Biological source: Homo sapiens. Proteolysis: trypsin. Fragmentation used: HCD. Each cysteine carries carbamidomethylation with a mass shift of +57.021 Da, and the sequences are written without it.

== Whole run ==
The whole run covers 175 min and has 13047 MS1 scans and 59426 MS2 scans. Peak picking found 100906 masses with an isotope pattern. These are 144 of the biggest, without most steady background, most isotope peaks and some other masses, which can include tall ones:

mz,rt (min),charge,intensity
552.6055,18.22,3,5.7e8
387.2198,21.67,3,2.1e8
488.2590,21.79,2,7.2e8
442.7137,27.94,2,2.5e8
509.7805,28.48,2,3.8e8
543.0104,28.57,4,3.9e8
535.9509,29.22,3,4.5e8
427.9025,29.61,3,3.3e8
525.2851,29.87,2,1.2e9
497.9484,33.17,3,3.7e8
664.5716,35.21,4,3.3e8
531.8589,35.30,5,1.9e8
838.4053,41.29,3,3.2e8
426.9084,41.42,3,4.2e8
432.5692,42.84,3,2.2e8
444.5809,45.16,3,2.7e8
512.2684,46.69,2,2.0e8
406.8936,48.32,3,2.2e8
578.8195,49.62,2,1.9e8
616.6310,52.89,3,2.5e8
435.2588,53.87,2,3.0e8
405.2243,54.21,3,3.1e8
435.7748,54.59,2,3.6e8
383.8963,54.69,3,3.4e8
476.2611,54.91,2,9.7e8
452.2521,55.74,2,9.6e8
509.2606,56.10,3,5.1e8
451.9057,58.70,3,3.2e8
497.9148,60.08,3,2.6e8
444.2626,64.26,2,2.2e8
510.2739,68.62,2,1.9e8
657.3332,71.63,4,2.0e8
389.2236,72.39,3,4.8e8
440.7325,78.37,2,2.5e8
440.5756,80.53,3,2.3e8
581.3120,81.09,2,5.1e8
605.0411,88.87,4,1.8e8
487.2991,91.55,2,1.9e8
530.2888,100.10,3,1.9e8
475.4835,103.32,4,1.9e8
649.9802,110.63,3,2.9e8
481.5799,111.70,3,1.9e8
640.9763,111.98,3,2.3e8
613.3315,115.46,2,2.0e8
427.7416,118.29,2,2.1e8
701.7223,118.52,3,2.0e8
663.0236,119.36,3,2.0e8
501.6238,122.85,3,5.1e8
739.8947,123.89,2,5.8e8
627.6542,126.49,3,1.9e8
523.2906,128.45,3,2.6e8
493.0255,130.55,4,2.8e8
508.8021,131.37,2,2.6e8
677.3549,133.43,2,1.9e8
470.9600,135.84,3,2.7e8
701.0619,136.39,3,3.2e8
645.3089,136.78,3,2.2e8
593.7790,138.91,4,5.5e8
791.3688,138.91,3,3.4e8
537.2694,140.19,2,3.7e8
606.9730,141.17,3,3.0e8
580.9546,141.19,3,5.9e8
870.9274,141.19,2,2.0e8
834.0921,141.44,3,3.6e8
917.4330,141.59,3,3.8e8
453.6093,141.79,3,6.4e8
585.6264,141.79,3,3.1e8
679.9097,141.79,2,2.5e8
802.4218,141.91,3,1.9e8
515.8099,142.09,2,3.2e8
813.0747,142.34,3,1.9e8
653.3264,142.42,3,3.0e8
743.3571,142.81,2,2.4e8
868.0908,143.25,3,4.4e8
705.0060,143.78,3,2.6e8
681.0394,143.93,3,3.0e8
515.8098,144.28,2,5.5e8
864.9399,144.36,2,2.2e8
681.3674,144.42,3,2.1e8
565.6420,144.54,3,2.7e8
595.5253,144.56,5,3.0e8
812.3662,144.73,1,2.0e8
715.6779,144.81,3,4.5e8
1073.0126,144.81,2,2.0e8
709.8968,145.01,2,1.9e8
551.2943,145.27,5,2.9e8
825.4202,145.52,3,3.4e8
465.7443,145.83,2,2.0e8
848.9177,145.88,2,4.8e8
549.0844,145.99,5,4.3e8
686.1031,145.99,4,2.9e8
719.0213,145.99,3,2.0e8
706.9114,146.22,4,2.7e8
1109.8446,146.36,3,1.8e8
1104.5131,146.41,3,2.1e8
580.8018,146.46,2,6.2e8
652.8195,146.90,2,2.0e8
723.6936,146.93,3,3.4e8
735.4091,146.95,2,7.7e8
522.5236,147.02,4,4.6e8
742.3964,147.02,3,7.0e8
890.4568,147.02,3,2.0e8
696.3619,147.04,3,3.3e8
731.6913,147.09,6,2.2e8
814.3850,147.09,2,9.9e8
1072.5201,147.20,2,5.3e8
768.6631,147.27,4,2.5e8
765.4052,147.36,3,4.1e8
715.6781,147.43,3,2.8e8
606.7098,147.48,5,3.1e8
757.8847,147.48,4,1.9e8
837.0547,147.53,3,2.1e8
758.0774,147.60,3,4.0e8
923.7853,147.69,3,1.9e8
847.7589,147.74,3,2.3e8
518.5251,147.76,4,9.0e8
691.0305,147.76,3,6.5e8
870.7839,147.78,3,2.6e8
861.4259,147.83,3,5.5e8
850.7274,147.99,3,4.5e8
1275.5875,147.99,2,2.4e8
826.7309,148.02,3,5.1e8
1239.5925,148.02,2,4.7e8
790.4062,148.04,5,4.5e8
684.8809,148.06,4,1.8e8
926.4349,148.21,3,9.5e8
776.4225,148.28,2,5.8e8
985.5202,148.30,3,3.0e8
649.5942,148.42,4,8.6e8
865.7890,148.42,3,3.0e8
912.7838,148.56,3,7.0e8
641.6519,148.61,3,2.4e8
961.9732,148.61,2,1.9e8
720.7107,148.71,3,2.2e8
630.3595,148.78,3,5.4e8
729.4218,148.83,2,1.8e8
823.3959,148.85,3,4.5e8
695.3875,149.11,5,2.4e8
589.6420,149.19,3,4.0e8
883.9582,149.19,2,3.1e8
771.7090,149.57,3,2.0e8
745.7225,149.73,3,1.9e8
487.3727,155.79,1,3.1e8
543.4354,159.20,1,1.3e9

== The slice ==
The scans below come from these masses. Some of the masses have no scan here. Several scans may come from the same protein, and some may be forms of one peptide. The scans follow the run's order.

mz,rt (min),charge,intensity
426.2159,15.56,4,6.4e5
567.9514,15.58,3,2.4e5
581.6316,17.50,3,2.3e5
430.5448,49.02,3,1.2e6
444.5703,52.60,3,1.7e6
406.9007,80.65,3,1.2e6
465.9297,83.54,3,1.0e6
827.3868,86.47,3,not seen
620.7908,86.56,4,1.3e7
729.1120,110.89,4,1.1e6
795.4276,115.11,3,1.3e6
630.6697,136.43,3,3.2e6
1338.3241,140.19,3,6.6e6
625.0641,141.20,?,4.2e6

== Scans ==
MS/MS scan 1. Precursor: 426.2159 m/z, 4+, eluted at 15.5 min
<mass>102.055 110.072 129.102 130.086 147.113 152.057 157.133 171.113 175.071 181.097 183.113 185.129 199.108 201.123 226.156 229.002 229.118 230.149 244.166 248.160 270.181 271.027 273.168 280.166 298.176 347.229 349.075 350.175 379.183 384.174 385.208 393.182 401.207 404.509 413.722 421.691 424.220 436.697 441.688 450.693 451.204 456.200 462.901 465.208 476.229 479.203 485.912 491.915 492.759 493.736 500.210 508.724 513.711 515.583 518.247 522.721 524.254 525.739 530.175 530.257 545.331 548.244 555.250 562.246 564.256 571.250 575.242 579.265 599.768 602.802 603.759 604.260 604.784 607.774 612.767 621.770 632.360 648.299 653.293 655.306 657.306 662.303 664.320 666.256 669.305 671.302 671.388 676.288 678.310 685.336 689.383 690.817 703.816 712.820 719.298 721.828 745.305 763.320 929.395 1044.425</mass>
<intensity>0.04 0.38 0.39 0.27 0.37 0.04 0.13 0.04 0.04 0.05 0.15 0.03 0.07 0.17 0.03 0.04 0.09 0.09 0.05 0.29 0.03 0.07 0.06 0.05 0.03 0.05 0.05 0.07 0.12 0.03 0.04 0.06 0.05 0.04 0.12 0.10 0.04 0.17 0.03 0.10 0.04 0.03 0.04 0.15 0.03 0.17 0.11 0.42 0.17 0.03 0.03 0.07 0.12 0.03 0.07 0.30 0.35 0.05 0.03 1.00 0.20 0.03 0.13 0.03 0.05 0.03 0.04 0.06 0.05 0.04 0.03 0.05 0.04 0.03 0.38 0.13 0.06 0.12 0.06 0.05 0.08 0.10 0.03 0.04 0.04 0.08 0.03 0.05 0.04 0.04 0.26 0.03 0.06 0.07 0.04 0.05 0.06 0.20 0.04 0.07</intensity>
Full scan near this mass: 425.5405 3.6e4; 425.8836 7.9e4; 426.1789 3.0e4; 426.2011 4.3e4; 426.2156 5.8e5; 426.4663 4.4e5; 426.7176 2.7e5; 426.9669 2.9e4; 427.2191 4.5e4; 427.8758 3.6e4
Peak assignments: [(147.11, "y1+ +K"), (248.16, "y2+ +T"), (347.23, "y3+ +V"), (545.33, "y5+ +PT"), (273.17, "y5++"), (632.36, "y6+ +S"), (689.38, "y7+ +G"), (413.72, "y8++ +H"), (462.90, "y13+++"), (491.92, "y14+++ +S"), (530.26, "y15+++ +D"), (229.12, "b2+ +LD"), (579.27, "b11++"), (678.31, "b13++ +PT"), (129.10, "y1-H2O+"), (130.09, "y1-NH3+"), (230.15, "y2-H2O+"), (685.34, "y13-NH3++"), (671.30, "b6-NH3+"), (669.31, "b13-H2O++"), (201.12, "a2+"), (280.17, "int PTV-H2O"), (298.18, "int PTV"), (385.21, "int SPTV"), (102.06, "E immonium"), (110.07, "H immonium")]
Peptide matches:
1) LDSSRETSHGSPTVTK	near certain, 99%
From: Nuclear receptor coactivator 7 (NCOA7, Q8NI08)

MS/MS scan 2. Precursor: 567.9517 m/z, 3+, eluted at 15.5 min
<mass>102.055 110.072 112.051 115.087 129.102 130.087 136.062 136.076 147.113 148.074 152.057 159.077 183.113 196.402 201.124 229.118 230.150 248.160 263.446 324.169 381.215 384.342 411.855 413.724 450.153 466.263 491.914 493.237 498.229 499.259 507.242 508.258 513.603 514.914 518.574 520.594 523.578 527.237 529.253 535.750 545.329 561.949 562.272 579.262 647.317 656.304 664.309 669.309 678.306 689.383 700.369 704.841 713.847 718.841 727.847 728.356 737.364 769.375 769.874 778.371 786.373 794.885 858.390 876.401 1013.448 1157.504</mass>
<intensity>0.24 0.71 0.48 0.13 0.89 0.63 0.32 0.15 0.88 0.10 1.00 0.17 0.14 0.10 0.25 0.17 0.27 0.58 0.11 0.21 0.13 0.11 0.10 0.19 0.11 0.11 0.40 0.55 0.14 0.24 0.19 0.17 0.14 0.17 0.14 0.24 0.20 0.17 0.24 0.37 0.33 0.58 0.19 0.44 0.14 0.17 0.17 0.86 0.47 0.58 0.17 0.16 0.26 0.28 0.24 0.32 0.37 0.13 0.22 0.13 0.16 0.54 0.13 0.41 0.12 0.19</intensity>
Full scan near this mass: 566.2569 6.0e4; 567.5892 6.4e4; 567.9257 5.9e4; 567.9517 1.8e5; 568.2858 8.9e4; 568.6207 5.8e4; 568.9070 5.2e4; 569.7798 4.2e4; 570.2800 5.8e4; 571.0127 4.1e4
Same neutral mass as scan 1, at another charge and at about the same time. The peaks in common include that scan's b11++, b13++, y1+, y2+, y5+, y7+, y8++ and y14+++.
Peak assignments: [(147.11, "y1+ +K"), (248.16, "y2+ +T"), (545.33, "y5+ +PTV"), (689.38, "y7+ +GS"), (413.72, "y8++ +H"), (737.36, "y14++"), (491.91, "y14+++"), (794.89, "y15++ +D"), (229.12, "b2+ +LD"), (876.40, "b8+"), (507.24, "b9++ +H"), (535.75, "b10++ +G"), (1157.50, "b11+ +S"), (579.26, "b11++"), (678.31, "b13++ +PT"), (727.85, "b14++ +V"), (778.37, "b15++ +T"), (129.10, "y1-H2O+"), (130.09, "y1-NH3+"), (230.15, "y2-H2O+"), (728.36, "y14-H2O++"), (786.37, "y15-NH3++"), (858.39, "b8-H2O+"), (498.23, "b9-H2O++"), (527.24, "b10-NH3++"), (669.31, "b13-H2O++"), (718.84, "b14-H2O++"), (769.38, "b15-H2O++"), (201.12, "a2+"), (561.95, "p-H2O+++"), (562.27, "p-NH3+++"), (102.06, "E immonium"), (110.07, "H immonium"), (769.87, "b15-H2O++ iso1")]
Peptide matches:
1) LDSSRETSHGSPTVTK	near certain, 99%
From: Nuclear receptor coactivator 7 (NCOA7, Q8NI08)

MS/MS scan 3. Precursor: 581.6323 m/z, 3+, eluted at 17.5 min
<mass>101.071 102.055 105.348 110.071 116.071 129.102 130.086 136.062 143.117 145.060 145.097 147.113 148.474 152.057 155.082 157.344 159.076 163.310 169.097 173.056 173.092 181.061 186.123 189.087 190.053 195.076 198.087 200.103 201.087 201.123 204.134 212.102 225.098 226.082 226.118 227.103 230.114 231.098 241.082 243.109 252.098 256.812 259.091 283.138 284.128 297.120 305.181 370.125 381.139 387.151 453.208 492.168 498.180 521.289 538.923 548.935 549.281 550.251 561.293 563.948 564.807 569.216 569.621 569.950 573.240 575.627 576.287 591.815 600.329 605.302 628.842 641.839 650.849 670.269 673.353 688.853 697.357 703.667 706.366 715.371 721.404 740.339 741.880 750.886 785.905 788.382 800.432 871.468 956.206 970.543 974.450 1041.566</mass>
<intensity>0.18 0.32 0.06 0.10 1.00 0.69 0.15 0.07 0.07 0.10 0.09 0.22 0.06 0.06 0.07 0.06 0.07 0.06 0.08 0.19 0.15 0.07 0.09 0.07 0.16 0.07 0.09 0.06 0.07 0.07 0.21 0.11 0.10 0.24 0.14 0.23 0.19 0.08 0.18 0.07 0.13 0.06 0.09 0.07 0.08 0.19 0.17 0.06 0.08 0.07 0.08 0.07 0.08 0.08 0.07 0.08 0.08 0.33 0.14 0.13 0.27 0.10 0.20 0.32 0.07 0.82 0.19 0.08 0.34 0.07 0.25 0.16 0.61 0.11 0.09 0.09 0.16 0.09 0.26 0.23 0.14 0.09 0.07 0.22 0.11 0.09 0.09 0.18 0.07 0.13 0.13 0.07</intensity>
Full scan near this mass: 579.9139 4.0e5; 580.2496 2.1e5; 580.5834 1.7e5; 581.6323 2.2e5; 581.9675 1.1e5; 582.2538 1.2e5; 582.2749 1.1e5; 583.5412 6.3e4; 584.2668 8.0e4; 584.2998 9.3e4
Peak assignments: [(147.11, "y1+ +K"), (204.13, "y2+ +G"), (305.18, "y3+ +T"), (800.43, "y7+"), (871.47, "y8+ +A"), (970.54, "y9+ +V"), (1041.57, "y10+ +A"), (521.29, "y10++"), (564.81, "y11++ +S"), (600.33, "y12++ +A"), (650.85, "y13++ +T"), (715.37, "y14++ +E"), (750.89, "y15++ +A"), (243.11, "b2+ +QN"), (129.10, "y1-H2O+"), (130.09, "y1-NH3+"), (186.12, "y2-H2O+"), (591.82, "y12-NH3++"), (641.84, "y13-H2O++"), (706.37, "y14-H2O++"), (741.88, "y15-H2O++"), (225.10, "b2-H2O+"), (226.08, "b2-NH3+"), (297.12, "b3-NH3+"), (101.07, "a1+"), (575.63, "p-H2O+++"), (212.10, "int ASA-H2O"), (230.11, "int ASA"), (102.06, "E immonium"), (110.07, "H immonium")]
Peptide matches:
1) QNAETASAVATRTHTGK	near certain, 99%
From: Nuclear receptor coactivator 7 (NCOA7, Q8NI08)

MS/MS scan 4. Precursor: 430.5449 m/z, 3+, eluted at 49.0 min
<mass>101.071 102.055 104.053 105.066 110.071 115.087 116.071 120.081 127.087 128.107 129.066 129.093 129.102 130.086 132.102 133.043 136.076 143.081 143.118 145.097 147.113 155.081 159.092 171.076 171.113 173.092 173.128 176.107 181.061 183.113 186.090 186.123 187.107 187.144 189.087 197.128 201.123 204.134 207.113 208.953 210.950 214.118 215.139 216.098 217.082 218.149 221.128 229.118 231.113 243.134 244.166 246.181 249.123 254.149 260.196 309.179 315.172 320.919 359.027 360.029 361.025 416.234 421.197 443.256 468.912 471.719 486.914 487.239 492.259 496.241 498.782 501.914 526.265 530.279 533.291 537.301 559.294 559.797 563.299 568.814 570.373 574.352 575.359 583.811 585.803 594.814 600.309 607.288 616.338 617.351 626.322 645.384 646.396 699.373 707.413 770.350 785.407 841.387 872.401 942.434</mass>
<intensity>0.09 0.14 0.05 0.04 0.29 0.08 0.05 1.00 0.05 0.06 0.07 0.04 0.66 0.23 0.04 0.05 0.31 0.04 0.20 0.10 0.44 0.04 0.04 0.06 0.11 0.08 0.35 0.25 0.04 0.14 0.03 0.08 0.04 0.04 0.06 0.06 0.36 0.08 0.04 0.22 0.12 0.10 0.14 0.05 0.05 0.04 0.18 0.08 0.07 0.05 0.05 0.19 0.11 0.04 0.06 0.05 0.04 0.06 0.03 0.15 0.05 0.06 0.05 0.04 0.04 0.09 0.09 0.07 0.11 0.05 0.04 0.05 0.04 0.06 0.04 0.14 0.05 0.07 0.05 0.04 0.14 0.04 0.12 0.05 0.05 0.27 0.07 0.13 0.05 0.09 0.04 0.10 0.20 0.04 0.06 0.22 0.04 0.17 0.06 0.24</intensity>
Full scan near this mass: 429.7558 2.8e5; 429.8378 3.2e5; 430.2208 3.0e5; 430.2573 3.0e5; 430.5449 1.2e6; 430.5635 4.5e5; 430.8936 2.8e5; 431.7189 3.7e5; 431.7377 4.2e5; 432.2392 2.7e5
Peak assignments: [(147.11, "y1+ +K"), (492.26, "y4+ +CGK"), (607.29, "y5+ +D"), (770.35, "y6+ +Y"), (841.39, "y7+ +A"), (421.20, "y7++"), (942.43, "y8+ +T"), (471.72, "y8++"), (249.12, "b2+ +FT"), (129.10, "y1-H2O+"), (130.09, "y1-NH3+"), (231.11, "b2-H2O+"), (221.13, "a2+"), (120.08, "F immonium"), (133.04, "C(cam) immonium"), (136.08, "Y immonium")]
Peptide matches:
1) FTVTAYDCGKK	near certain, 99%
From: Calsyntenin-3 (CLSTN3, Q9BQT9)

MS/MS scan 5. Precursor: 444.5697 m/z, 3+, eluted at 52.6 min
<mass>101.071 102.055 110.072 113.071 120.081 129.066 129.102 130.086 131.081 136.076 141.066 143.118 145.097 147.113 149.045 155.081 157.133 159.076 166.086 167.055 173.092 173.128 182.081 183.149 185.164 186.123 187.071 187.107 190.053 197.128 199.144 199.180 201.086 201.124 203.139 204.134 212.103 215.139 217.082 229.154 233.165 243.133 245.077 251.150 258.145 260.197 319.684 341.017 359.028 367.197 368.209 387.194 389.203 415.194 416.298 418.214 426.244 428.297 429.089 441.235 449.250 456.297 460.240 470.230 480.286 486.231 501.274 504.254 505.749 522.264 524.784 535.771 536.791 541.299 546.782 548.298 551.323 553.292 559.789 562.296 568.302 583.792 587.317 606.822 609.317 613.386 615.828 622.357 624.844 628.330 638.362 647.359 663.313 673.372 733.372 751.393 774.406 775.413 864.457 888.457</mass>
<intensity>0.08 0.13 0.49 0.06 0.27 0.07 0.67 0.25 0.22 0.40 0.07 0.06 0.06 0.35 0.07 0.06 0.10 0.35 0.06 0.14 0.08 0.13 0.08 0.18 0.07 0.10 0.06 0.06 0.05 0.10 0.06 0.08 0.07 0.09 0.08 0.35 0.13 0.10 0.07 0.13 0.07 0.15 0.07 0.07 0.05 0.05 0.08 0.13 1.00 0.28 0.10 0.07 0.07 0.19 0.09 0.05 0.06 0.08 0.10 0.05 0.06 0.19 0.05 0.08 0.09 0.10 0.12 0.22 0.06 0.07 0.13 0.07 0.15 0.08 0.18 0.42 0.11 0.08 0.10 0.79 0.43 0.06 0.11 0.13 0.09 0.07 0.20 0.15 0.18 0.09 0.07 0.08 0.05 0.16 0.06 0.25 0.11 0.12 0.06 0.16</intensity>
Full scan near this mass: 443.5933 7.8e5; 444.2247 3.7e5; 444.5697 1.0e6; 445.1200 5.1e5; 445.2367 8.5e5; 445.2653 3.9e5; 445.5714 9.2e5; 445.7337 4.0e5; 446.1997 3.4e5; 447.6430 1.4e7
Peak assignments: [(147.11, "y1+ +K"), (204.13, "y2+ +G"), (367.20, "y3+ +Y"), (480.29, "y4+ +L"), (551.32, "y5+ +A"), (622.36, "y6+ +A"), (751.39, "y7+ +E"), (888.46, "y8+ +H"), (501.27, "y9++ +L"), (536.79, "y10++ +A"), (587.32, "y11++ +T"), (615.83, "y12++ +G"), (159.08, "b2+ +TG"), (129.10, "y1-H2O+"), (130.09, "y1-NH3+"), (186.12, "y2-H2O+"), (187.11, "y2-NH3+"), (606.82, "y12-H2O++"), (141.07, "b2-H2O+"), (131.08, "a2+"), (102.06, "E immonium"), (110.07, "H immonium"), (136.08, "Y immonium")]
Peptide matches:
1) TGTALHEAALYGK	near certain, 99%
From: Caskin-2 (CASKIN2, Q8WXE0)

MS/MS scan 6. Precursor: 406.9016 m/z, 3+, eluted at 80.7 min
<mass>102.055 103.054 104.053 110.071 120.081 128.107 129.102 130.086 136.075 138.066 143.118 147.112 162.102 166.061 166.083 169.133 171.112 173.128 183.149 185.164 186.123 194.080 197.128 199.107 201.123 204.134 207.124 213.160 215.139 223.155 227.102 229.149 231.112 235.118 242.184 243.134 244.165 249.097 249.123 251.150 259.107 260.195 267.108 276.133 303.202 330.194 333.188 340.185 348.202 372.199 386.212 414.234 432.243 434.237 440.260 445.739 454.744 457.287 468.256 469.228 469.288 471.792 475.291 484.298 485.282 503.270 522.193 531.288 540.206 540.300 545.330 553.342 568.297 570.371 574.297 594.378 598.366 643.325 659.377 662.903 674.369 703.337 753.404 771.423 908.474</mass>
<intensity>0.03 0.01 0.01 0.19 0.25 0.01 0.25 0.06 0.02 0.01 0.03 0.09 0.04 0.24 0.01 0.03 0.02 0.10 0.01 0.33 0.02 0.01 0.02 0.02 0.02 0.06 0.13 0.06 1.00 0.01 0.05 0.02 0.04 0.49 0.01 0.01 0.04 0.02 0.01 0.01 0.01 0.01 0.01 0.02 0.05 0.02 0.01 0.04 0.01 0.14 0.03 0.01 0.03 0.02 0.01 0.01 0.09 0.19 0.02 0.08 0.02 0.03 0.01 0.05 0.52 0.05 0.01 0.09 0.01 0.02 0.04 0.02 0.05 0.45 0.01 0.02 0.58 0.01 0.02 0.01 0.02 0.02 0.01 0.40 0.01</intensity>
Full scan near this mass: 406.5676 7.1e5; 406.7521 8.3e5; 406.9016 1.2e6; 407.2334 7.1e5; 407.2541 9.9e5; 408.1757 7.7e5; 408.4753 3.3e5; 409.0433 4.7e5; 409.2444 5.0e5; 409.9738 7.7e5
Peak assignments: [(333.19, "y3+ +SAR"), (434.24, "y4+ +T"), (531.29, "y5+ +P"), (659.38, "y6+ +K"), (330.19, "y6++"), (471.79, "y9++ +GLL"), (545.33, "y10++ +F"), (259.11, "b2-H2O+"), (102.06, "a1+"), (249.12, "a2+"), (120.08, "F immonium")]
Peptide matches:
1) EFGLLKPTSAR	long shot, 30%
From: Zinc finger protein 638 (ZNF638, Q14966), if the peptide is right

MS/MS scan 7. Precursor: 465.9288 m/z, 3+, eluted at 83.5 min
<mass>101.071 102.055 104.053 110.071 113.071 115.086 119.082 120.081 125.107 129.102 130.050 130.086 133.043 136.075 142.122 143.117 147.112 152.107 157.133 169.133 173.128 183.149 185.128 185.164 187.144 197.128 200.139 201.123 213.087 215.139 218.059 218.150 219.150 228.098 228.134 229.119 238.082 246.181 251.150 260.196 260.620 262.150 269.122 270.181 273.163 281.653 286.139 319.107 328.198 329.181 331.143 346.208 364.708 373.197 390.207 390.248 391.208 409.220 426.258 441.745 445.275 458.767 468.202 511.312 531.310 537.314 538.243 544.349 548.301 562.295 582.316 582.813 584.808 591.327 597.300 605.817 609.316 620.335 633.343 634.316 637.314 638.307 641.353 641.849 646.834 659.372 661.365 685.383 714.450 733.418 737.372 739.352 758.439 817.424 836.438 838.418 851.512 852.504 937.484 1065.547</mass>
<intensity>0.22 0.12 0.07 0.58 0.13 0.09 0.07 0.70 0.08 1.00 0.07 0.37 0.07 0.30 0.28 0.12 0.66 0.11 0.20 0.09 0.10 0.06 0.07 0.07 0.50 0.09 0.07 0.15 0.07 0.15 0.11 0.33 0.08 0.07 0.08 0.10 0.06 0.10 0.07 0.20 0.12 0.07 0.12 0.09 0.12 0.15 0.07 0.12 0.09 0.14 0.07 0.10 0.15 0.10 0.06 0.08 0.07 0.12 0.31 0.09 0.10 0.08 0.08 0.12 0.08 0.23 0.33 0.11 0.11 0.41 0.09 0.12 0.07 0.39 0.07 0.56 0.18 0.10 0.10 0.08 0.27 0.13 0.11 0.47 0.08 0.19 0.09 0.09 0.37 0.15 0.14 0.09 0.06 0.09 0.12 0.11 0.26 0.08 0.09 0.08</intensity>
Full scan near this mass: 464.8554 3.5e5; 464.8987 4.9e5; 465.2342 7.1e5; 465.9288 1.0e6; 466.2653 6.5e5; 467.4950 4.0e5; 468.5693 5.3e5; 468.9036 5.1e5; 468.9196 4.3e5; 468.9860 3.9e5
Peak assignments: [(147.11, "y1+ +K"), (218.15, "y2+ +A"), (346.21, "y3+ +Q"), (445.28, "y4+ +V"), (544.35, "y5+ +V"), (714.45, "y7+ +GL"), (851.51, "y8+ +H"), (426.26, "y8++"), (511.31, "y10++ +GL"), (591.33, "y11++ +C"), (641.85, "y12++ +T"), (215.14, "b2+ +LT"), (739.35, "b7+"), (129.10, "y1-H2O+"), (130.09, "y1-NH3+"), (200.14, "y2-H2O+"), (201.12, "y2-NH3+"), (328.20, "y3-H2O+"), (329.18, "y3-NH3+"), (582.81, "y11-NH3++"), (633.34, "y12-NH3++"), (197.13, "b2-H2O+"), (187.14, "a2+"), (270.18, "int GLV"), (319.11, "int TCG"), (331.14, "int CGL"), (468.20, "int CGLH"), (101.07, "Q immonium"), (110.07, "H immonium"), (133.04, "C(cam) immonium")]
Peptide matches:
1) LTCGLHGLVVQAK	near certain, 99%
From: Intermembrane lipid transfer protein VPS13D (VPS13D, Q5THJ4)

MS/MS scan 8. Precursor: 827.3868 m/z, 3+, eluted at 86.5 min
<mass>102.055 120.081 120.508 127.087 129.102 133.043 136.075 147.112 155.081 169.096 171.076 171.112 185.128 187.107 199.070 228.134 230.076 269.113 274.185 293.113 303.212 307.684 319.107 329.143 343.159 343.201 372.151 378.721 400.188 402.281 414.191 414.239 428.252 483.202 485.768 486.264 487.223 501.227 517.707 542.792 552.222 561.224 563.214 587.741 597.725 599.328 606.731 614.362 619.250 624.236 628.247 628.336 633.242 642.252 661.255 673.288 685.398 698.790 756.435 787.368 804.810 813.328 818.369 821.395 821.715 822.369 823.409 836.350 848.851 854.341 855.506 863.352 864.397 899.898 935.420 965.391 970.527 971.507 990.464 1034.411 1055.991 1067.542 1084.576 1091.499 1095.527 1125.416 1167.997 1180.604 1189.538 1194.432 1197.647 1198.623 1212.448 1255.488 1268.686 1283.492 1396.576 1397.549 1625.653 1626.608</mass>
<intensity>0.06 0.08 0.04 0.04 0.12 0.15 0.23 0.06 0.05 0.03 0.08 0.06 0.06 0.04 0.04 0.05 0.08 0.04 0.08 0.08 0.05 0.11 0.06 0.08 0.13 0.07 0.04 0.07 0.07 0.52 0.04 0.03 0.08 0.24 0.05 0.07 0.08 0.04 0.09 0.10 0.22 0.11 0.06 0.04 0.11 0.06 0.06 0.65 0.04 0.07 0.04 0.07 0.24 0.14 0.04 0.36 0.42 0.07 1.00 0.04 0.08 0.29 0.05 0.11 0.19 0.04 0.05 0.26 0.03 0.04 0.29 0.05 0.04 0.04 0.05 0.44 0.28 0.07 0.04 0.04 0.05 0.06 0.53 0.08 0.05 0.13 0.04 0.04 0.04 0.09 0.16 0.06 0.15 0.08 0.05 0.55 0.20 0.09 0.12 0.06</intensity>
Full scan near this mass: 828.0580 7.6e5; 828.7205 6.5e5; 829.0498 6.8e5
Peak assignments: [(147.11, "y1+ +K"), (303.21, "y2+ +R"), (402.28, "y3+ +V"), (614.36, "y5+ +PD"), (307.68, "y5++"), (685.40, "y6+ +A"), (343.20, "y6++"), (756.44, "y7+ +A"), (378.72, "y7++"), (855.51, "y8+ +V"), (428.25, "y8++"), (970.53, "y9+ +D"), (485.77, "y9++"), (1084.58, "y10+ +N"), (542.79, "y10++"), (1197.65, "y11+ +L"), (599.33, "y11++"), (1268.69, "y12+ +A"), (400.19, "b3+ +RDQ"), (487.22, "b4+ +S"), (673.29, "b6+ +GE"), (836.35, "b7+ +Y"), (965.39, "b8+ +E"), (483.20, "b8++"), (1125.42, "b9+ +C"), (563.21, "b9++"), (1212.45, "b10+ +S"), (606.73, "b10++"), (1283.49, "b11+ +A"), (642.25, "b11++"), (1396.58, "b12+ +L"), (698.79, "b12++"), (1625.65, "b14+ +ND"), (813.33, "b14++"), (129.10, "y1-H2O+"), (1067.54, "y10-NH3+"), (1194.43, "b10-H2O+"), (597.73, "b10-H2O++"), (633.24, "b11-H2O++"), (804.81, "b14-NH3++"), (854.34, "b15-NH3++"), (1255.49, "a11+"), (821.40, "p-H2O+++"), (821.72, "p-NH3+++"), (169.10, "int AP"), (171.11, "int VA"), (185.13, "int AL"), (228.13, "int LN"), (230.08, "int ND"), (293.11, "int EY"), (319.11, "int CSA"), (329.14, "int NDV"), (343.16, "int LND"), (102.06, "E immonium"), (133.04, "C(cam) immonium"), (136.08, "Y immonium")]
Peptide matches:
1) RDQSGEYECSALNDVAAPDVRK	near certain, 99%
From: Opioid-binding protein/cell adhesion molecule (OPCML, Q14982)

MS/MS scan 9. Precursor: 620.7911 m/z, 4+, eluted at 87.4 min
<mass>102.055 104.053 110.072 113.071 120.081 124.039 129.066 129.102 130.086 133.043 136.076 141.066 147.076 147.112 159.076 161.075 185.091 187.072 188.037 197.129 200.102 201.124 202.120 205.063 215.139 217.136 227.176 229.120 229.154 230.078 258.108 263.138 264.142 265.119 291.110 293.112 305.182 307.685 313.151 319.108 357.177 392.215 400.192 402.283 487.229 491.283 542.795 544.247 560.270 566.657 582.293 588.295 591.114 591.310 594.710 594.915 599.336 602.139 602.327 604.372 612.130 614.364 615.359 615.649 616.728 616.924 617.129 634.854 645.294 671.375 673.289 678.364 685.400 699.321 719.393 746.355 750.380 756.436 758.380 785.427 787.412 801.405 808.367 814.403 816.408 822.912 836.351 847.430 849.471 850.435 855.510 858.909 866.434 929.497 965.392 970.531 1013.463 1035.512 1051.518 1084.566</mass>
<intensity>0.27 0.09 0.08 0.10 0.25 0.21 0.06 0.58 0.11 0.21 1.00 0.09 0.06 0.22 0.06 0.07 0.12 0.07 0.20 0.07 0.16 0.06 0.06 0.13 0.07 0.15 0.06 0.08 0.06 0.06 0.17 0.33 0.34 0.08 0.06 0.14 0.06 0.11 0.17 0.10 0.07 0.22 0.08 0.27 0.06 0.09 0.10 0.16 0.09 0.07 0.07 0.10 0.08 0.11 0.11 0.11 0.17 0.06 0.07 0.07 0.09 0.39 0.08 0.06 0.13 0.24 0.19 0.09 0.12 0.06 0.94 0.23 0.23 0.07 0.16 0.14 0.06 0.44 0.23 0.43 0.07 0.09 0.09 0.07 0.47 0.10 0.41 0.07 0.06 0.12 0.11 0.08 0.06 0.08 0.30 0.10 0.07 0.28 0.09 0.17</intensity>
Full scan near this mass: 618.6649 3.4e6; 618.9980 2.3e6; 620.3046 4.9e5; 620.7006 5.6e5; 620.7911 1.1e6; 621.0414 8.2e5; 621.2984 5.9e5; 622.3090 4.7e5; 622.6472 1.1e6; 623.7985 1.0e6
Same neutral mass as scan 8, at another charge. Recurring here: that scan's y5++, y6+, y7+, y8+, y9+, y10+, y10++ and y11++.
Peak assignments: [(147.11, "y1+ +K"), (402.28, "y3+ +VR"), (614.36, "y5+ +PD"), (307.69, "y5++"), (685.40, "y6+ +A"), (756.44, "y7+ +A"), (855.51, "y8+ +V"), (970.53, "y9+ +D"), (1084.57, "y10+ +N"), (542.80, "y10++"), (599.34, "y11++ +L"), (634.85, "y12++ +A"), (678.36, "y13++ +S"), (758.38, "y14++ +C"), (822.91, "y15++ +E"), (400.19, "b3+ +RDQ"), (487.23, "b4+ +S"), (544.25, "b5+ +G"), (673.29, "b6+ +E"), (836.35, "b7+ +Y"), (965.39, "b8+ +E"), (129.10, "y1-H2O+"), (130.09, "y1-NH3+"), (814.40, "y15-NH3++"), (645.29, "a6+"), (319.11, "int CSA"), (357.18, "int DVAA"), (102.06, "E immonium"), (133.04, "C(cam) immonium"), (136.08, "Y immonium")]
Peptide matches:
1) RDQSGEYECSALNDVAAPDVRK	near certain, 99%
From: Opioid-binding protein/cell adhesion molecule (OPCML, Q14982)

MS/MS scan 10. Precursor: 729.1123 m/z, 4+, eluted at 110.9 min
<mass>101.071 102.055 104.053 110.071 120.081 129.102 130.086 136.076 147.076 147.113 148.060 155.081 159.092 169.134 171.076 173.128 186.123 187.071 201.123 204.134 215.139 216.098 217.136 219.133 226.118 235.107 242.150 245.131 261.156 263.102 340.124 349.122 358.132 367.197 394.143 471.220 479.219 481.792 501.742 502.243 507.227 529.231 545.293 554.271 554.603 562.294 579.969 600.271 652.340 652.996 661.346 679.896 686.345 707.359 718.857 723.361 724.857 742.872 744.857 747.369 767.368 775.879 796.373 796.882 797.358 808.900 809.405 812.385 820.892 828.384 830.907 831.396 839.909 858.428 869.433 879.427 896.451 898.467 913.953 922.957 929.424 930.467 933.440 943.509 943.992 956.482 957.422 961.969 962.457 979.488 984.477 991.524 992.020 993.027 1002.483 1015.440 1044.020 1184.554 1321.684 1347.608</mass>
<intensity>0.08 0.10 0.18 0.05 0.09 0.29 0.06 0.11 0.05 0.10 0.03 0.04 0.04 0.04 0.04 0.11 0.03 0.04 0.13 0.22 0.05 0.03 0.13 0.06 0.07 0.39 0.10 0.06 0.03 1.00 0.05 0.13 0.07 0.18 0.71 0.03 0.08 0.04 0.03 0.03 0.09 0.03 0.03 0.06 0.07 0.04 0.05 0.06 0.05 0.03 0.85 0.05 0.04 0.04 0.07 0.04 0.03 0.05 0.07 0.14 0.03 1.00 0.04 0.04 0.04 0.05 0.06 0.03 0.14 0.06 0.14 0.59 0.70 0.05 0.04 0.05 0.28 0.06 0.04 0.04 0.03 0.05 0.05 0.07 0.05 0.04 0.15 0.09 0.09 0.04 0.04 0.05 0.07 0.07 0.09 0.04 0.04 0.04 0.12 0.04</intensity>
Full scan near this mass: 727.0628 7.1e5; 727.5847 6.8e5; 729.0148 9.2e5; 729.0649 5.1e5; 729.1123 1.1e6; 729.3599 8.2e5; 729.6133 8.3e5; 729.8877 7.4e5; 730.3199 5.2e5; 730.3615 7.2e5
Peak assignments: [(147.11, "y1+ +K"), (261.16, "y2+ +N"), (1002.48, "y8+"), (501.74, "y8++"), (744.86, "y12++"), (808.90, "y13++ +K"), (858.43, "y14++ +V"), (653.00, "y16+++ +IQ"), (529.23, "b5+"), (600.27, "b6+ +A"), (828.38, "b8+ +EV"), (957.42, "b9+ +E"), (479.22, "b9++"), (956.48, "b17++"), (129.10, "y1-H2O+"), (130.09, "y1-NH3+"), (984.48, "y8-H2O+"), (913.95, "y15-NH3++"), (724.86, "p-NH3++++"), (101.07, "Q immonium"), (102.06, "E immonium"), (159.09, "W immonium"), (502.24, "y8++ iso1"), (809.41, "y13++ iso1")]
Peptide matches:
1) RAADDAEVEIQVKPTCKPSWQGWNK	very likely, 90%
From: Calsyntenin-3 (CLSTN3, Q9BQT9)
Further peaks fit a co-eluting peptide: DFMIQGGDPTGTGRGGASIYGK (3+), giving y2+ 204.13, b2+ 263.10, y3+ 367.20, b3+ 394.14, b4+ 507.23, y14+ 1321.68

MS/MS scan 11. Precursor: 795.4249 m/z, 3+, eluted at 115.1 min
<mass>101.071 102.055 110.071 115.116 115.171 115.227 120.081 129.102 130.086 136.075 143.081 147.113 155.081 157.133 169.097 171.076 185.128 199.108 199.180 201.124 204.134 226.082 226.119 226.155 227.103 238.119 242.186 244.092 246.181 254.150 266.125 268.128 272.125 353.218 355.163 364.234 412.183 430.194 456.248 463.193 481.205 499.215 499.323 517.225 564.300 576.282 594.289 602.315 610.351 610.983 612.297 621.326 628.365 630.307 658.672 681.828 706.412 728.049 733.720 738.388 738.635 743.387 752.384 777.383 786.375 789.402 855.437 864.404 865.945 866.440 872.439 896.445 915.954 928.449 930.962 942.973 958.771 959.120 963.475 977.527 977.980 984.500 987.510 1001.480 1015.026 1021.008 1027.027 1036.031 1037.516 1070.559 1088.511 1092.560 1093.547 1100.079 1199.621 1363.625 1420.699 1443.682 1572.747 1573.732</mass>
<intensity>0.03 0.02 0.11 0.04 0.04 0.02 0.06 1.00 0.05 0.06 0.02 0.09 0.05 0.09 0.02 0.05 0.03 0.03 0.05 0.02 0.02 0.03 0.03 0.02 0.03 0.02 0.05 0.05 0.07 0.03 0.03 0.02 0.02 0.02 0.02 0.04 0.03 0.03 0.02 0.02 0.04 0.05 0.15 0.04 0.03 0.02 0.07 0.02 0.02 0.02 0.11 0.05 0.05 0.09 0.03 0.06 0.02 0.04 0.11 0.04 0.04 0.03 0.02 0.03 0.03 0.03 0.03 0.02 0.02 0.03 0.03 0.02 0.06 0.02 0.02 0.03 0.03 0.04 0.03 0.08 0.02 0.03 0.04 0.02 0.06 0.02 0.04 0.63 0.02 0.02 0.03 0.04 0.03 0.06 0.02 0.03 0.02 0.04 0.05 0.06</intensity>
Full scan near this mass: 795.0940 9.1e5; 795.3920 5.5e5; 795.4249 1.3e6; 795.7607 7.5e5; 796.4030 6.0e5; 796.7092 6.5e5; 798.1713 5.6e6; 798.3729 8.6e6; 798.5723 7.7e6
Peak assignments: [(147.11, "y1+ +K"), (246.18, "y2+ +V"), (499.32, "y5+ +PGV"), (628.37, "y6+ +E"), (743.39, "y7+ +D"), (872.44, "y8+ +E"), (1001.48, "y9+ +E"), (1088.51, "y10+ +S"), (1363.63, "y13+ +SST"), (866.44, "y16++ +RVL"), (930.96, "y17++ +E"), (987.51, "y18++ +I"), (1036.03, "y19++ +P"), (1100.08, "y20++ +K"), (733.72, "y20+++"), (185.13, "b2+ +AL"), (942.97, "b17++"), (129.10, "y1-H2O+"), (130.09, "y1-NH3+"), (610.35, "y6-H2O+"), (1027.03, "y19-H2O++"), (157.13, "a2+"), (254.15, "int PGV"), (353.22, "int PGVV"), (102.06, "E immonium")]
Peptide matches:
1) ALKPIERVLSSTSEEDEPGVVK isolated at M+1	near certain, 99%
From: Nuclear receptor coactivator 7 (NCOA7, Q8NI08)

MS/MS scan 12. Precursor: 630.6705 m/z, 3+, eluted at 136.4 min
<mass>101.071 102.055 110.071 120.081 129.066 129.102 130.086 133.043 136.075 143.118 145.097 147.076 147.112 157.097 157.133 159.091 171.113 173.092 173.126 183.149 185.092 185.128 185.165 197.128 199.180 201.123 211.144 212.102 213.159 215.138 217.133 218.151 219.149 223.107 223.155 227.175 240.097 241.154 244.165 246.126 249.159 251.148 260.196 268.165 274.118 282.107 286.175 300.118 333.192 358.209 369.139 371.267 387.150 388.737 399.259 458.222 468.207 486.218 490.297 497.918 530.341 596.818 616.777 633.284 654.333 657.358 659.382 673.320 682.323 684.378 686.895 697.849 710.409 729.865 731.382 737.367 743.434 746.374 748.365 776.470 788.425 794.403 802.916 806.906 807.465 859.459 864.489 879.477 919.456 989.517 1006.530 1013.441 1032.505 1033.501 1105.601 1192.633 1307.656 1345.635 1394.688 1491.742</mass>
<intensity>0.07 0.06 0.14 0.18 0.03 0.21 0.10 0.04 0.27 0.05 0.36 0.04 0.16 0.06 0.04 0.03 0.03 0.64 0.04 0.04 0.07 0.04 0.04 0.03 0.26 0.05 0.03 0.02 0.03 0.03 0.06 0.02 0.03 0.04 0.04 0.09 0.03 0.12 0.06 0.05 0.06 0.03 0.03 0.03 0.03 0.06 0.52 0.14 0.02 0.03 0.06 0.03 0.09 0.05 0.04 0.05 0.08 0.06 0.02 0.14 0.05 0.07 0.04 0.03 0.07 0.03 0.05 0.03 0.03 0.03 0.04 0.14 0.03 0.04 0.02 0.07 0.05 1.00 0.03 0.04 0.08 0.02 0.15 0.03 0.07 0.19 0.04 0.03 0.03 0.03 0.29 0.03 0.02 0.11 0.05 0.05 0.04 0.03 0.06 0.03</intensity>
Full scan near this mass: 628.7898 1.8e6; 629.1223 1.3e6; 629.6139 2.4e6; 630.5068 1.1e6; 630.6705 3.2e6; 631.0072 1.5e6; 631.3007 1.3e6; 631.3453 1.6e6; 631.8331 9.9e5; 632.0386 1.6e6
Peak assignments: [(147.11, "y1+ +K"), (260.20, "y2+ +L"), (530.34, "y4+ +RN"), (659.38, "y5+ +E"), (788.43, "y6+ +E"), (859.46, "y7+ +A"), (1006.53, "y8+ +F"), (1105.60, "y9+ +V"), (1192.63, "y10+ +S"), (596.82, "y10++"), (1307.66, "y11+ +D"), (654.33, "y11++"), (1394.69, "y12+ +S"), (697.85, "y12++"), (1491.74, "y13+ +P"), (746.37, "y13++"), (802.92, "y14++ +L"), (173.09, "b2+ +TA"), (286.18, "b3+ +L"), (399.26, "b4+ +L"), (129.10, "y1-H2O+"), (130.09, "y1-NH3+"), (737.37, "y13-H2O++"), (794.40, "y14-NH3++"), (268.17, "b3-H2O+"), (806.91, "b15-H2O++"), (145.10, "a2+"), (371.27, "a4+"), (157.10, "int PS-CO"), (157.13, "int AL-CO"), (183.15, "int LP-CO"), (185.09, "int PS"), (185.13, "int AL"), (199.18, "int LL-CO"), (211.14, "int LP"), (227.18, "int LL"), (282.11, "int PSD-H2O"), (300.12, "int PSD"), (387.15, "int PSDS"), (486.22, "int PSDSV"), (633.28, "int PSDSVF"), (102.06, "E immonium"), (120.08, "F immonium")]
Peptide matches:
1) TALLPSDSVFAEERNLK	near certain, 99%
From: Zinc finger protein 638 (ZNF638, Q14966)

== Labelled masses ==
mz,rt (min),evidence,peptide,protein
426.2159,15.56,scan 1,LDSSRETSHGSPTVTK,NCOA7
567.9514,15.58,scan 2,LDSSRETSHGSPTVTK,NCOA7
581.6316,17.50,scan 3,QNAETASAVATRTHTGK,NCOA7
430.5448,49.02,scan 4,FTVTAYDCGKK,CLSTN3
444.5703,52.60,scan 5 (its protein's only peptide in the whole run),TGTALHEAALYGK,CASKIN2 (rests on one peptide)
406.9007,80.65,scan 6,EFGLLKPTSAR (only a guess),"ZNF638, if the peptide is right"
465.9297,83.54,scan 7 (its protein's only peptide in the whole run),LTCGLHGLVVQAK,VPS13D (rests on one peptide)
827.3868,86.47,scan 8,RDQSGEYECSALNDVAAPDVRK,OPCML
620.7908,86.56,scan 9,RDQSGEYECSALNDVAAPDVRK,OPCML
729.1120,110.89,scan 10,RAADDAEVEIQVKPTCKPSWQGWNK,CLSTN3
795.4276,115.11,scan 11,ALKPIERVLSSTSEEDEPGVVK isolated at M+1,NCOA7
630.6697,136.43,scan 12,TALLPSDSVFAEERNLK,ZNF638
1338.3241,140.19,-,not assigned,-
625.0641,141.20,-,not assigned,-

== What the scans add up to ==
- Scans 1, 2, 3 and 11: 3 peptides of Nuclear receptor coactivator 7 (NCOA7, Q8NI08). These scans cover residues 26-42, 199-220 and 374-389 of its 942 residues.
- Scans 4 and 10: 2 peptides of Calsyntenin-3 (CLSTN3, Q9BQT9). These scans cover residues 216-251 of its 956 residues.